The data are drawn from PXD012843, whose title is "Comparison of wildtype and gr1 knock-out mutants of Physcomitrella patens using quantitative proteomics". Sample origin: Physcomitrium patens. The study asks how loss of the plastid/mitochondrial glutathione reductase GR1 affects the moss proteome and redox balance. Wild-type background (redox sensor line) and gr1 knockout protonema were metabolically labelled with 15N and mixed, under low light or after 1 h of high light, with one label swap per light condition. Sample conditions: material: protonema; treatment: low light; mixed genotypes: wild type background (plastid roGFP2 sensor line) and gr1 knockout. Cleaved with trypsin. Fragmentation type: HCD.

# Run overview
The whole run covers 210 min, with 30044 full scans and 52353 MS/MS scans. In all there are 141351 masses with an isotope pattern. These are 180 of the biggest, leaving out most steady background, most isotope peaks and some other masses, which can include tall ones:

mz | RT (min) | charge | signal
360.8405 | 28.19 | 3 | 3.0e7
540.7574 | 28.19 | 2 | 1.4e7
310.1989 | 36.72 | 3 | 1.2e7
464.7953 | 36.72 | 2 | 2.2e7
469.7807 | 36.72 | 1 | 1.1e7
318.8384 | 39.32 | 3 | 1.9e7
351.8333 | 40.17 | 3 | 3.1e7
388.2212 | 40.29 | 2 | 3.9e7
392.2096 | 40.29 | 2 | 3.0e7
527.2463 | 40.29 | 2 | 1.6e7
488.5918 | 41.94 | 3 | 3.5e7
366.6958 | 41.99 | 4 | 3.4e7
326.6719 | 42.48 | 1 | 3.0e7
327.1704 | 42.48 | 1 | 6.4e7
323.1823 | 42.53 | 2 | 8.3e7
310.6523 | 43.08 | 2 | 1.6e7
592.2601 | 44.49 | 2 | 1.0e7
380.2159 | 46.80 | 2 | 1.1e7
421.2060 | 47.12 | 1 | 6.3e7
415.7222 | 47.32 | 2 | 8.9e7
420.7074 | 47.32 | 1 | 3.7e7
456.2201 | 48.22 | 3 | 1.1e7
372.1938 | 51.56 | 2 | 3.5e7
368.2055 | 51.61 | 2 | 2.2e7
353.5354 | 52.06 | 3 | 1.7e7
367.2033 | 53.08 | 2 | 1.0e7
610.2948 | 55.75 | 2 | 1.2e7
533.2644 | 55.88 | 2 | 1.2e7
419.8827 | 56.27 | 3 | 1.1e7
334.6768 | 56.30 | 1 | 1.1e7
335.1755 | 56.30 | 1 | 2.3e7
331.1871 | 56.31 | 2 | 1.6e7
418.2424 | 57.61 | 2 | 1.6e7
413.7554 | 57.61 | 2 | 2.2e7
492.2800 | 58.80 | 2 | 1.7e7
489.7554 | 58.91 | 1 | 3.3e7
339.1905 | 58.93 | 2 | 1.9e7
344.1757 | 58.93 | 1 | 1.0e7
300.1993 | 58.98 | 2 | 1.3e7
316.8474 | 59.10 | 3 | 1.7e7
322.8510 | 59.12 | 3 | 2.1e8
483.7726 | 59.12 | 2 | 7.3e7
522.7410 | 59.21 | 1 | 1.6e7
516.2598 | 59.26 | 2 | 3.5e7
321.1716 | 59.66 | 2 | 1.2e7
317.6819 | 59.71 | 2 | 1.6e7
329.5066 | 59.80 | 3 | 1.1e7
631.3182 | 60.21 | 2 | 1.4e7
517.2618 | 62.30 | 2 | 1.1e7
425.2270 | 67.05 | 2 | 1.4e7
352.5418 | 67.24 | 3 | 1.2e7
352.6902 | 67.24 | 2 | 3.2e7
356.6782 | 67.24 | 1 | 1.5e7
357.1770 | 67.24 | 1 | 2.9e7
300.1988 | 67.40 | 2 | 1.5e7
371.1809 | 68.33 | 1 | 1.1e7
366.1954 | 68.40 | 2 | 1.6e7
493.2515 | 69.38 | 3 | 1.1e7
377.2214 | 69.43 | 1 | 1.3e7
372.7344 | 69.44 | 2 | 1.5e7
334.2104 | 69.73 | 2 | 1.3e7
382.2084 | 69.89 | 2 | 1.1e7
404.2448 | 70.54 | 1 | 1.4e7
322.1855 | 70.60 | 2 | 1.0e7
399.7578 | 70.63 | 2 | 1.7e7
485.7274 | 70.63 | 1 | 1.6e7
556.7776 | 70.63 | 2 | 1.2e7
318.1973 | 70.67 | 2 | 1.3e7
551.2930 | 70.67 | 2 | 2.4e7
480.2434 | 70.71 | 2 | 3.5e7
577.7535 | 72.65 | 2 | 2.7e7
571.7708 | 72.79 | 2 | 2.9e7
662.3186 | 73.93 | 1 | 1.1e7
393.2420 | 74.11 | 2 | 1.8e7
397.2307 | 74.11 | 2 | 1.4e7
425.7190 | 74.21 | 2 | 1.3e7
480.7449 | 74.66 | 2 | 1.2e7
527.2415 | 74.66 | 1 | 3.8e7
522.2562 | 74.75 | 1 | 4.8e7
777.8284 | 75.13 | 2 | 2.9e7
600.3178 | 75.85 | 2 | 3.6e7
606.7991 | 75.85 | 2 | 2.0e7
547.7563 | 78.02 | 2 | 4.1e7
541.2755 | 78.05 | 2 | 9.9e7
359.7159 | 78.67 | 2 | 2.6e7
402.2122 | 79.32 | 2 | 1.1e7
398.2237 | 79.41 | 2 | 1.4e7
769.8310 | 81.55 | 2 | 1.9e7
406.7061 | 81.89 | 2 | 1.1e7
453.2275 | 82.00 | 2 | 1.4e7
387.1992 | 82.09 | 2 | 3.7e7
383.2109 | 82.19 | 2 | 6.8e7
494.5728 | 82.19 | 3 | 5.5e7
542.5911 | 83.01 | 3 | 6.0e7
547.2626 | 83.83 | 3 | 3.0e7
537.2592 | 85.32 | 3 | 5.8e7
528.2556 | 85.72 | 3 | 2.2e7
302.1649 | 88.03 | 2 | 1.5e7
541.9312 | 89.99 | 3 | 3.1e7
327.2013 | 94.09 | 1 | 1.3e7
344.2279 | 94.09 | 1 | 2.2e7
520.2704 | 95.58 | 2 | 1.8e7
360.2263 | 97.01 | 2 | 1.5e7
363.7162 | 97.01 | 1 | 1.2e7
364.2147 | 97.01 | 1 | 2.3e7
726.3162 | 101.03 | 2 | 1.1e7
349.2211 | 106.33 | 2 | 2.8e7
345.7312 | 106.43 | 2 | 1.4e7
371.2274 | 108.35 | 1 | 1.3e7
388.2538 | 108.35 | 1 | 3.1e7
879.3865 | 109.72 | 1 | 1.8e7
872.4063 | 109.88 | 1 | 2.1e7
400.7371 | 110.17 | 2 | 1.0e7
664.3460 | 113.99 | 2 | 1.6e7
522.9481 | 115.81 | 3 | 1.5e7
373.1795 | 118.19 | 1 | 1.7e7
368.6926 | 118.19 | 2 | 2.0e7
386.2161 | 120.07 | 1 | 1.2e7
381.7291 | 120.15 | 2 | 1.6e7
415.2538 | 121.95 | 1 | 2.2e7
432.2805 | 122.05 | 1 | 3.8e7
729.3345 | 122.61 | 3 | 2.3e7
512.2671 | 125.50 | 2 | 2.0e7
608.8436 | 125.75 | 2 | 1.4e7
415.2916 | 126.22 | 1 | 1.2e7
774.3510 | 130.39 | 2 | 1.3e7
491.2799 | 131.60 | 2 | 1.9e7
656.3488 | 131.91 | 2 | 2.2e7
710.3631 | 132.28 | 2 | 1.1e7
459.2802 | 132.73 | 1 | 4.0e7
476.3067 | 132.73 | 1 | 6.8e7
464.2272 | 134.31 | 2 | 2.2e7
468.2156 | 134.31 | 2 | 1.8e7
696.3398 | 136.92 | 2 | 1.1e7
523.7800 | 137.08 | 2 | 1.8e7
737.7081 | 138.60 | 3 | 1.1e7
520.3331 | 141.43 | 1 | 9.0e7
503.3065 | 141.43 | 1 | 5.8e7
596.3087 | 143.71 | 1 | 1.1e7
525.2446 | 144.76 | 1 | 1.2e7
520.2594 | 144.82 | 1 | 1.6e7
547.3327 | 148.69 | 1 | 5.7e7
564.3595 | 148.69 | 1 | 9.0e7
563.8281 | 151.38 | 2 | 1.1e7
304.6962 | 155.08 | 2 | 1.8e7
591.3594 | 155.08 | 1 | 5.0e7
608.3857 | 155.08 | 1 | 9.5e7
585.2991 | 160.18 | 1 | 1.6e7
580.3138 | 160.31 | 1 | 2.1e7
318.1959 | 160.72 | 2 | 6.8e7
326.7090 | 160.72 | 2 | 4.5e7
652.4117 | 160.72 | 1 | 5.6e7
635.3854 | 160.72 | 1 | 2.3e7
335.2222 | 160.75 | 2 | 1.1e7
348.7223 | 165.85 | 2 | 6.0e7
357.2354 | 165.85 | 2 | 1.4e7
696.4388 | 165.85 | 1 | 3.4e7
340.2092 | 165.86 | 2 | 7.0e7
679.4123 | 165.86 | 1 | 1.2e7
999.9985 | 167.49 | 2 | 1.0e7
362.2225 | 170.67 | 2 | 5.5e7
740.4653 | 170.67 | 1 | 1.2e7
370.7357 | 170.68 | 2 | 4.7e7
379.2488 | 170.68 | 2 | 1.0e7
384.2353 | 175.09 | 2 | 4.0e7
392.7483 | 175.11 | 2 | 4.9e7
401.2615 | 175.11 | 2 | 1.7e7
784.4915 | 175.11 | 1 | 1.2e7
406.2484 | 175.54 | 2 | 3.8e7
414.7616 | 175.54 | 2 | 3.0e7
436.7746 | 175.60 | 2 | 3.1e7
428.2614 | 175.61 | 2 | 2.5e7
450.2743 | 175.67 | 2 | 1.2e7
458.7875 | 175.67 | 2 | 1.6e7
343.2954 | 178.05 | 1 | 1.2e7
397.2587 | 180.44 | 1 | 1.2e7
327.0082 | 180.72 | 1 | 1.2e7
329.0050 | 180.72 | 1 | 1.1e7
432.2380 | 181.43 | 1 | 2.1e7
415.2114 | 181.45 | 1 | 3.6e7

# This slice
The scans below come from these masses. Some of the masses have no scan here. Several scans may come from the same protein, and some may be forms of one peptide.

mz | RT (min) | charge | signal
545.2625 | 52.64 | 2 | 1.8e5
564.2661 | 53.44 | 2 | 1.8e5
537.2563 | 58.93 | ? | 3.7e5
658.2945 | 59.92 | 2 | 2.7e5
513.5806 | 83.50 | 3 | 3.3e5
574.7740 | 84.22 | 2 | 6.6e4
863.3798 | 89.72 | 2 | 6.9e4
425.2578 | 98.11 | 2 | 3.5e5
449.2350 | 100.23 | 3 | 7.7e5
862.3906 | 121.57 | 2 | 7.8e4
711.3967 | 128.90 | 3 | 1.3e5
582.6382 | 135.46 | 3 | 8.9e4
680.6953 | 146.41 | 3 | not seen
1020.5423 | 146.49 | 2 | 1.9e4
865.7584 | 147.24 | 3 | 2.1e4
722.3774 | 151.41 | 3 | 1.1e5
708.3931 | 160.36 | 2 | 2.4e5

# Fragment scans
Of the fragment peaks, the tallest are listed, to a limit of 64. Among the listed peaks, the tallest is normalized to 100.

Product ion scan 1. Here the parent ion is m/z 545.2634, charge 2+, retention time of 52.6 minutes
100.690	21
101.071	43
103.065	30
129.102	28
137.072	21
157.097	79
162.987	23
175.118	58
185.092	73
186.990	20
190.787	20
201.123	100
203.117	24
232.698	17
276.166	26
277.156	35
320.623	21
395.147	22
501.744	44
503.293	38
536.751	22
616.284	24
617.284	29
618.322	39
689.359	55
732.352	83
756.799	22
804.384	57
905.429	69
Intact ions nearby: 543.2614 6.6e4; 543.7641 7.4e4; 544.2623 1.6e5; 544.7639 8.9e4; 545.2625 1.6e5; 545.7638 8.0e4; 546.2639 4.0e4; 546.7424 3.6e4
Proposed peptide: SPTDADNLTR, very strong
Protein: Mitochondrial import receptor subunit TOM20 (LOC112293925, A9RL60)
Ions assigned:
m/z 157.097: a2
m/z 175.118: y1
m/z 185.092: b2
m/z 276.166: y2
m/z 501.744: y9²⁺
m/z 503.293: y4
m/z 536.751: precursor-NH3²⁺
m/z 618.322: y5
m/z 689.359: y6
m/z 804.384: y7
m/z 905.429: y8

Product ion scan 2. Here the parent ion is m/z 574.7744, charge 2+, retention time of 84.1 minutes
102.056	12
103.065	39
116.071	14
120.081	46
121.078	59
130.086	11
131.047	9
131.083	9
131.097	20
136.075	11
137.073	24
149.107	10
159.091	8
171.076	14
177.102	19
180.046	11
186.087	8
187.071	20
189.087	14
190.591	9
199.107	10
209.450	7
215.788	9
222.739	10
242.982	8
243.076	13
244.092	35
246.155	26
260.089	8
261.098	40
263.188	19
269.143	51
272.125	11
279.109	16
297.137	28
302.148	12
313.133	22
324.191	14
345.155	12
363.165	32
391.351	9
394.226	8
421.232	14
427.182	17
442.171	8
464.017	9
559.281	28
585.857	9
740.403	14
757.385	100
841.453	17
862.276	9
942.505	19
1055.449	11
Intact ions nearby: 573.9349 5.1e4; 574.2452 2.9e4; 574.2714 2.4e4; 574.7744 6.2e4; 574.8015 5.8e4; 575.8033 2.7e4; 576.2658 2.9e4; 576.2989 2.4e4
Proposed peptide: GEGFPTPTDAR as its M+1 isotope, very strong
Protein: Peptide-methionine (R)-S-oxide reductase (LOC112278376, A0A2K1IA25)
Ions assigned:
m/z 102.056: immonium E
m/z 120.081: immonium F
m/z 187.071: b2
m/z 244.092: b3
m/z 246.155: y2
m/z 302.148: internal GFP
m/z 559.281: y5
m/z 757.385: y7

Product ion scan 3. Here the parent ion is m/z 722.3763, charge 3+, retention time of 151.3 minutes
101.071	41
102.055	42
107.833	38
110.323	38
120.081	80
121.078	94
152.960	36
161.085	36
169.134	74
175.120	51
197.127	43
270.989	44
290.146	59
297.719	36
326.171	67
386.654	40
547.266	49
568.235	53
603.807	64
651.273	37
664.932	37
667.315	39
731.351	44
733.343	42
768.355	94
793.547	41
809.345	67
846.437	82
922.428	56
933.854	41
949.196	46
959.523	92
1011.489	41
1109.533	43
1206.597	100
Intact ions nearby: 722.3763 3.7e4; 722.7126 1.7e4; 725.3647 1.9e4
Proposed peptide: TADKPGYIIPVEITVYDDR, very strong
Protein: Large ribosomal subunit protein uL11c (LOC112287205, A0A2K1JYT2)
Ions assigned:
m/z 102.055: immonium E
m/z 175.120: y1
m/z 290.146: y2
m/z 326.171: internal PVE
m/z 568.235: y4
m/z 603.807: y10²⁺
m/z 667.315: y5
m/z 733.343: b7
m/z 768.355: y6
m/z 846.437: b8
m/z 959.523: b9
m/z 1109.533: y9
m/z 1206.597: y10

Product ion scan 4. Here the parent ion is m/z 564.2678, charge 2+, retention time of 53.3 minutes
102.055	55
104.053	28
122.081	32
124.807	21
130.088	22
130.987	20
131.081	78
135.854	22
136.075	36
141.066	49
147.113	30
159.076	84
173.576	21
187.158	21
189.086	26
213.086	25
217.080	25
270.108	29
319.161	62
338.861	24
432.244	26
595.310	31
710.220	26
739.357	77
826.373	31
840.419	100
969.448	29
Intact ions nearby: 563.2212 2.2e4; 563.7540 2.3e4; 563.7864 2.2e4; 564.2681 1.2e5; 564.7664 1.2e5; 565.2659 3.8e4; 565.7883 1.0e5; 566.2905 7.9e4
Proposed peptide: ASETGSYLGDK, very strong
Protein: Uncharacterized protein (LOC112289950, A9SU25)
Ions assigned:
m/z 102.055: immonium E
m/z 130.088: y1-NH3
m/z 131.081: a2
m/z 136.075: immonium Y
m/z 141.066: b2-H2O
m/z 147.113: y1
m/z 159.076: b2
m/z 189.086: internal SE-CO
m/z 217.080: internal SE
m/z 270.108: b3-H2O
m/z 319.161: y3
m/z 432.244: y4
m/z 595.310: y5
m/z 739.357: y7
m/z 840.419: y8
m/z 969.448: y9

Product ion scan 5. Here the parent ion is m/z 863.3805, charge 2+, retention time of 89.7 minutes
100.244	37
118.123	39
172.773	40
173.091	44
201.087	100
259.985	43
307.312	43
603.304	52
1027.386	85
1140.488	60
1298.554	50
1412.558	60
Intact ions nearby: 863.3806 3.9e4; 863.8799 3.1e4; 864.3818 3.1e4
Proposed peptide: EALNSAIDEEM[+15.9949]SADSK, strong
Protein: a variant or close relative of Pyruvate dehydrogenase E1 component subunit beta (LOC112275926, A0A2K1IJE6)
Ions assigned:
m/z 173.091: a2
m/z 201.087: b2
m/z 1027.386: y9
m/z 1140.488: y10
m/z 1298.554: y12
m/z 1412.558: y13

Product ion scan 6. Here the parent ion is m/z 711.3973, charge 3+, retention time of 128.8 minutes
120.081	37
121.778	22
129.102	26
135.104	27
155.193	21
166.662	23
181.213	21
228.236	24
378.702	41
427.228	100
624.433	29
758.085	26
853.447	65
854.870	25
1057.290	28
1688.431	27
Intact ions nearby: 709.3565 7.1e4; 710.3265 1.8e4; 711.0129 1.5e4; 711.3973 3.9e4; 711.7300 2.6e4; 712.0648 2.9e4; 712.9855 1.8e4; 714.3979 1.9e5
Proposed peptide: SKPLVIENVEVAPPQAGEVR, weak
Protein: S-(hydroxymethyl)glutathione dehydrogenase (LOC112290780, A0A2K1JM97), if the peptide is right
Ions assigned:
m/z 378.702: y7²⁺
m/z 427.228: y8²⁺
m/z 853.447: y8

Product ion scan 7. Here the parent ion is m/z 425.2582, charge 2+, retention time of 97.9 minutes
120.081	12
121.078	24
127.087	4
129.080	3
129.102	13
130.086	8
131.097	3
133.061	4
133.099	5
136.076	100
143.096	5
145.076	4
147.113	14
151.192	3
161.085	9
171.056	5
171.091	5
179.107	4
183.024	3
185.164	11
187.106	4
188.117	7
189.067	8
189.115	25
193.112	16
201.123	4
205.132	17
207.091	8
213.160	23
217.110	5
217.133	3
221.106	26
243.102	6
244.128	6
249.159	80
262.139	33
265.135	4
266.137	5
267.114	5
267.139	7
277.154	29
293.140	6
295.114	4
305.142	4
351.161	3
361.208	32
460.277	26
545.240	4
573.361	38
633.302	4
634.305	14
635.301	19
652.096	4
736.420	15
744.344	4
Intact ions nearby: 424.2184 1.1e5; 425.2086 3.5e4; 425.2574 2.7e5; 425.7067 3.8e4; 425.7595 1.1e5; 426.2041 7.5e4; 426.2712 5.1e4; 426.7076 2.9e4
Proposed peptide: LYIVVDK, very strong
Protein: Pectinesterase (LOC112277422, A0A2K1IDP0)
Ions assigned:
m/z 129.102: y1-H2O
m/z 130.086: y1-NH3
m/z 136.076: immonium Y
m/z 147.113: y1
m/z 185.164: internal IV-CO
m/z 213.160: internal IV
m/z 244.128: y2-H2O
m/z 249.159: a2
m/z 262.139: y2
m/z 277.154: b2
m/z 361.208: y3
m/z 460.277: y4
m/z 573.361: y5
m/z 736.420: y6

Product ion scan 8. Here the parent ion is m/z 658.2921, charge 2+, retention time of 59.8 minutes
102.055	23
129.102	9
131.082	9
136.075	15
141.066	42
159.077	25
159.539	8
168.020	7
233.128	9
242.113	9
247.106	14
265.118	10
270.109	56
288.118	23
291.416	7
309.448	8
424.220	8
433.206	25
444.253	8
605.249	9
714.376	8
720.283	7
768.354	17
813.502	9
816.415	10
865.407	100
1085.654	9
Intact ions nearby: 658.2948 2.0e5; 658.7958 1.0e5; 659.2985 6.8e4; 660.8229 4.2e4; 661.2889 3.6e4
Proposed peptide: GTEYPGTGEYNK, very strong
Protein: Peptide-methionine (R)-S-oxide reductase (LOC112278376, A0A2K1IA25)
Ions assigned:
m/z 102.055: immonium E
m/z 129.102: y1-H2O
m/z 131.082: a2
m/z 136.075: immonium Y
m/z 141.066: b2-H2O
m/z 159.077: b2
m/z 270.109: b3-H2O
m/z 288.118: b3
m/z 424.220: y3
m/z 433.206: y8²⁺
m/z 768.354: y7
m/z 865.407: y8

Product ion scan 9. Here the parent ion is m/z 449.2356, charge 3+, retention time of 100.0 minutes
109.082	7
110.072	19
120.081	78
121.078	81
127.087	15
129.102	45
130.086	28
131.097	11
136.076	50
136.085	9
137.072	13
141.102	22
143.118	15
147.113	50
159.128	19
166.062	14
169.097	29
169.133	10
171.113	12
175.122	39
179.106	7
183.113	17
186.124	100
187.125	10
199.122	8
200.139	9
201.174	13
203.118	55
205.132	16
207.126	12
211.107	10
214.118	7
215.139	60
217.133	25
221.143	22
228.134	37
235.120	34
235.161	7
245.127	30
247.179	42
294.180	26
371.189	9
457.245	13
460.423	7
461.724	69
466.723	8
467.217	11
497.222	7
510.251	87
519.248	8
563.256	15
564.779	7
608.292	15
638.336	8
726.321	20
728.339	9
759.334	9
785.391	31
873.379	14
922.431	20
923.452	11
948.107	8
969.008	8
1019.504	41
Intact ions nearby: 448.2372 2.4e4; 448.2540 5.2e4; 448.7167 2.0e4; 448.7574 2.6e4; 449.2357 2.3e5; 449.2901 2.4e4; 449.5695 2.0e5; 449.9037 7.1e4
Proposed peptide: INVPHDNVYFK, very strong
Protein: Pectinesterase (LOC112277422, A0A2K1IDP0)
Ions assigned:
m/z 110.072: immonium H
m/z 120.081: immonium F
m/z 129.102: y1-H2O
m/z 130.086: y1-NH3
m/z 136.076: immonium Y
m/z 147.113: y1
m/z 200.139: a2
m/z 211.107: b2-NH3
m/z 228.134: b2
m/z 294.180: y2
m/z 457.245: y3
m/z 461.724: y7²⁺
m/z 510.251: y8²⁺
m/z 563.256: internal PHDNV
m/z 608.292: y10-NH3²⁺
m/z 726.321: internal PHDNVY
m/z 785.391: y6
m/z 922.431: y7
m/z 1019.504: y8

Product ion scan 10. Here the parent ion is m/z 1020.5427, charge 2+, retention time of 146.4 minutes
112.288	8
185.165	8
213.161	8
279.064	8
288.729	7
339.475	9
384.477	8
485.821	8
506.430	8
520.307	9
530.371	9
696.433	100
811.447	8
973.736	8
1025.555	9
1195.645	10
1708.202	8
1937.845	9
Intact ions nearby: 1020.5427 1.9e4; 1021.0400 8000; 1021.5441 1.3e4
Proposed peptide: IVAGTAANM[+15.9949]GIDVDPPLLEK, strong
Protein: Large ribosomal subunit protein uL11c (LOC112287205, A0A2K1JYT2)
Ions assigned:
m/z 185.165: a2
m/z 213.161: b2
m/z 696.433: y6
m/z 811.447: y7
m/z 1025.555: y9
m/z 1195.645: y11

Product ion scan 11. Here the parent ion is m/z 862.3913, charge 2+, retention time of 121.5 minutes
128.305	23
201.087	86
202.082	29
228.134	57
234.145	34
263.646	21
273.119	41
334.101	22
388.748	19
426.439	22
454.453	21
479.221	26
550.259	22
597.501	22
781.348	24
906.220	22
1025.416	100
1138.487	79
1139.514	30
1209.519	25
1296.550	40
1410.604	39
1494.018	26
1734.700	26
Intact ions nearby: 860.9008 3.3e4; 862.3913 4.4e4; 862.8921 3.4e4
Proposed peptide: EALNSAIDEEMTADSK, very strong
Protein: Pyruvate dehydrogenase E1 component subunit beta (LOC112275926, A0A2K1IJE6)
Ions assigned:
m/z 201.087: b2
m/z 202.082: internal NS
m/z 228.134: internal LN
m/z 234.145: y2
m/z 273.119: internal NSA
m/z 781.348: y7
m/z 1025.416: y9
m/z 1138.487: y10
m/z 1209.519: y11
m/z 1296.550: y12
m/z 1410.604: y13

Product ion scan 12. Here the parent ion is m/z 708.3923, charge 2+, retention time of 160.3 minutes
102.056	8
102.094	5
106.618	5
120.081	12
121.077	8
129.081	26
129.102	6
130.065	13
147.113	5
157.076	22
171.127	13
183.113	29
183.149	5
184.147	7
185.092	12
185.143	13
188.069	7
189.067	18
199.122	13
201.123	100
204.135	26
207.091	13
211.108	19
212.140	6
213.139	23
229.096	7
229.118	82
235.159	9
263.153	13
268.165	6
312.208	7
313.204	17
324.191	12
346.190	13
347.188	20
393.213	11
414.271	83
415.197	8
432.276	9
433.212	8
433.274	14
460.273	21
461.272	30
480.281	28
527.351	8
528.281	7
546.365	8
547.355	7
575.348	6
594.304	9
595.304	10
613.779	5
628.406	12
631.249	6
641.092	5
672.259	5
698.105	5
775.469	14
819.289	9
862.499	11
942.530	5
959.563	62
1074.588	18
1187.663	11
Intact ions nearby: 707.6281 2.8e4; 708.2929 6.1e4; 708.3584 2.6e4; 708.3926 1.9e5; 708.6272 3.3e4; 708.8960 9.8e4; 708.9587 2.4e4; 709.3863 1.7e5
Proposed peptide: EVLDPSFTLPIGK, very strong
Protein: Pyruvate dehydrogenase E1 component subunit beta (LOC112275926, A0A2K1IJE6)
Ions assigned:
m/z 102.056: a1
m/z 120.081: immonium F
m/z 129.102: y1-H2O
m/z 147.113: y1
m/z 185.092: internal PS
m/z 201.123: a2
m/z 204.135: y2
m/z 211.108: b2-H2O
m/z 229.118: b2
m/z 268.165: internal PIG
m/z 324.191: b3-H2O
m/z 414.271: y4
m/z 480.281: y9²⁺
m/z 527.351: y5
m/z 628.406: y6
m/z 775.469: y7
m/z 862.499: y8
m/z 942.530: y9-NH3
m/z 959.563: y9
m/z 1074.588: y10
m/z 1187.663: y11

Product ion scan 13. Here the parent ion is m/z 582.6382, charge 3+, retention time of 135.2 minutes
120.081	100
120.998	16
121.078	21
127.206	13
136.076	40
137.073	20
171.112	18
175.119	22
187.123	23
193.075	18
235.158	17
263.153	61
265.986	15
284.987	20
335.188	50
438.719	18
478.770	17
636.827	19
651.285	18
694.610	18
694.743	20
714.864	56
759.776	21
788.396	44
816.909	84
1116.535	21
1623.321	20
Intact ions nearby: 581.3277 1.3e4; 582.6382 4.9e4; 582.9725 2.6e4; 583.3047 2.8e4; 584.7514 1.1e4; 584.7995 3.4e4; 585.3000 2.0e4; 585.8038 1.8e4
Proposed peptide: LGFGVRPPVDEFEQR, strong
Protein: Protein LOW PSII ACCUMULATION 1, chloroplastic (LOC112294883, A9SDQ5)
Ions assigned:
m/z 120.081: immonium F
m/z 171.112: b2
m/z 175.119: y1
m/z 636.827: y10²⁺
m/z 714.864: y12²⁺
m/z 788.396: y13²⁺
m/z 816.909: y14²⁺
m/z 1116.535: y9

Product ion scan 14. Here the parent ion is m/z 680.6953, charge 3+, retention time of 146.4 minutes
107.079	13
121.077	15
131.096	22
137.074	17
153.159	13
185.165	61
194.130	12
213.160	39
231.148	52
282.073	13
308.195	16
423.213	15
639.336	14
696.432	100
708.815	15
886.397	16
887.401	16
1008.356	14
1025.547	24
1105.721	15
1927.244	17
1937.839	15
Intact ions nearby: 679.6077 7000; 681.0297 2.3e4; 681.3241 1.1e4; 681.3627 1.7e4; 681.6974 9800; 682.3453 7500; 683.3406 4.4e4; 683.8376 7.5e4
Same neutral mass as scan 10, in a different charge state and at about the same time. Shared peaks include scan 10's b2, y6 and y9.
Proposed peptide: IVAGTAANM[+15.9949]GIDVDPPLLEK, weak
Protein: Large ribosomal subunit protein uL11c (LOC112287205, A0A2K1JYT2), if the peptide is right
Ions assigned:
m/z 185.165: a2
m/z 213.160: b2
m/z 308.195: internal PPL
m/z 696.432: y6
m/z 1025.547: y9

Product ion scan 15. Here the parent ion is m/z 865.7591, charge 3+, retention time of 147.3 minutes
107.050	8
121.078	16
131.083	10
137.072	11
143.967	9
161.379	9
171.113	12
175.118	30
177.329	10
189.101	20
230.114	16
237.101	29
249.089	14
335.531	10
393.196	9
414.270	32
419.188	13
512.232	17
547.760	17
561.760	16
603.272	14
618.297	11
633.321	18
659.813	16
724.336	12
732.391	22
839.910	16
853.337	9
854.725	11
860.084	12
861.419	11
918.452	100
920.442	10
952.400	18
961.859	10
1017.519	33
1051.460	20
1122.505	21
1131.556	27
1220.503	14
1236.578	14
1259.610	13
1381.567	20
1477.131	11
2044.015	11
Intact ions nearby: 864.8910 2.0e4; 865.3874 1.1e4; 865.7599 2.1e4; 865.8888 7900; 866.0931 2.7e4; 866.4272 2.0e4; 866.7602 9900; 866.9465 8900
Proposed peptide: [+42.0106]-ADHDDKEVVALTQNVGEVTIEDR, strong; ADHDDK[+42.0106]EVVALTQNVGEVTIEDR, very weak
The doubt is over which residue is modified.
Protein: Water stress and hypersensitive response domain-containing protein (LOC112276805, A9T7E0)
Ions assigned, assuming the first:
m/z 171.113: internal VA
m/z 175.118: y1
m/z 230.114: internal TQ
m/z 419.188: y3
m/z 561.760: b10²⁺
m/z 618.297: b11²⁺
m/z 633.321: y5
m/z 659.813: b12-H2O²⁺
m/z 724.336: b13-NH3²⁺
m/z 732.391: y6
m/z 853.337: b7
m/z 860.084: precursor-NH3³⁺
m/z 861.419: y7
m/z 918.452: y8
m/z 952.400: b8
m/z 1017.519: y9
m/z 1051.460: b9
m/z 1122.505: b10
m/z 1131.556: y10
m/z 1259.610: y11

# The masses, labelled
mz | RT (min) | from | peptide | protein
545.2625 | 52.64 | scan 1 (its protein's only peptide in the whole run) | SPTDADNLTR | Mitochondrial import receptor subunit TOM20 (A9RL60) (rests on one peptide)
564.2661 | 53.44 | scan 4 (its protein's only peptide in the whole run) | ASETGSYLGDK | Uncharacterized protein (A9SU25) (rests on one peptide)
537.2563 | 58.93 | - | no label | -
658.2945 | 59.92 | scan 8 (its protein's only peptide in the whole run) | GTEYPGTGEYNK | Peptide-methionine (R)-S-oxide reductase (A0A2K1IA25) (rests on one peptide)
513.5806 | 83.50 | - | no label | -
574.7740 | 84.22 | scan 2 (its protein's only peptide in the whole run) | GEGFPTPTDAR as its M+1 isotope | Peptide-methionine (R)-S-oxide reductase (A0A2K1IA25) (rests on one peptide)
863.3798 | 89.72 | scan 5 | EALNSAIDEEM[+15.9949]SADSK | a variant or close relative of Pyruvate dehydrogenase E1 component subunit beta (A0A2K1IJE6)
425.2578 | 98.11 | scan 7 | LYIVVDK | Pectinesterase (A0A2K1IDP0)
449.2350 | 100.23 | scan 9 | INVPHDNVYFK | Pectinesterase (A0A2K1IDP0)
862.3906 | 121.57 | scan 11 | EALNSAIDEEMTADSK | Pyruvate dehydrogenase E1 component subunit beta (A0A2K1IJE6)
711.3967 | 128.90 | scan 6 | SKPLVIENVEVAPPQAGEVR (uncertain) | S-(hydroxymethyl)glutathione dehydrogenase (A0A2K1JM97), if the peptide is right
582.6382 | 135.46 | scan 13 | LGFGVRPPVDEFEQR | Protein LOW PSII ACCUMULATION 1, chloroplastic (A9SDQ5)
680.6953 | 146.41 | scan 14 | IVAGTAANM[+15.9949]GIDVDPPLLEK (uncertain) | Large ribosomal subunit protein uL11c (A0A2K1JYT2), if the peptide is right
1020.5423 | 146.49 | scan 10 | IVAGTAANM[+15.9949]GIDVDPPLLEK | Large ribosomal subunit protein uL11c (A0A2K1JYT2)
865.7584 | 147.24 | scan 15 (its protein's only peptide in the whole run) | [+42.0106]-ADHDDKEVVALTQNVGEVTIEDR (site uncertain) | Water stress and hypersensitive response domain-containing protein (A9T7E0) (rests on one peptide)
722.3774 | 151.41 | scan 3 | TADKPGYIIPVEITVYDDR | Large ribosomal subunit protein uL11c (A0A2K1JYT2)
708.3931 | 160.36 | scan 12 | EVLDPSFTLPIGK | Pyruvate dehydrogenase E1 component subunit beta (A0A2K1IJE6)

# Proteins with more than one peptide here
- Scans 2 and 8: 2 peptides of Peptide-methionine (R)-S-oxide reductase (LOC112278376, A0A2K1IA25). These scans cover residues 99-110 and 178-188 of its 204 residues.
- Scans 3 and 10: 2 peptides of Large ribosomal subunit protein uL11c (LOC112287205, A0A2K1JYT2). These scans cover residues 155-173 and 236-255 of its 261 residues. Scan 14 may belong here too.
- Scans 5, 11 and 12: 3 peptides of Pyruvate dehydrogenase E1 component subunit beta (LOC112275926, A0A2K1IJE6) or of its close relatives.
- Scans 7 and 9: 2 peptides of Pectinesterase (LOC112277422, A0A2K1IDP0). These scans cover residues 72-78 and 115-125 of its 363 residues.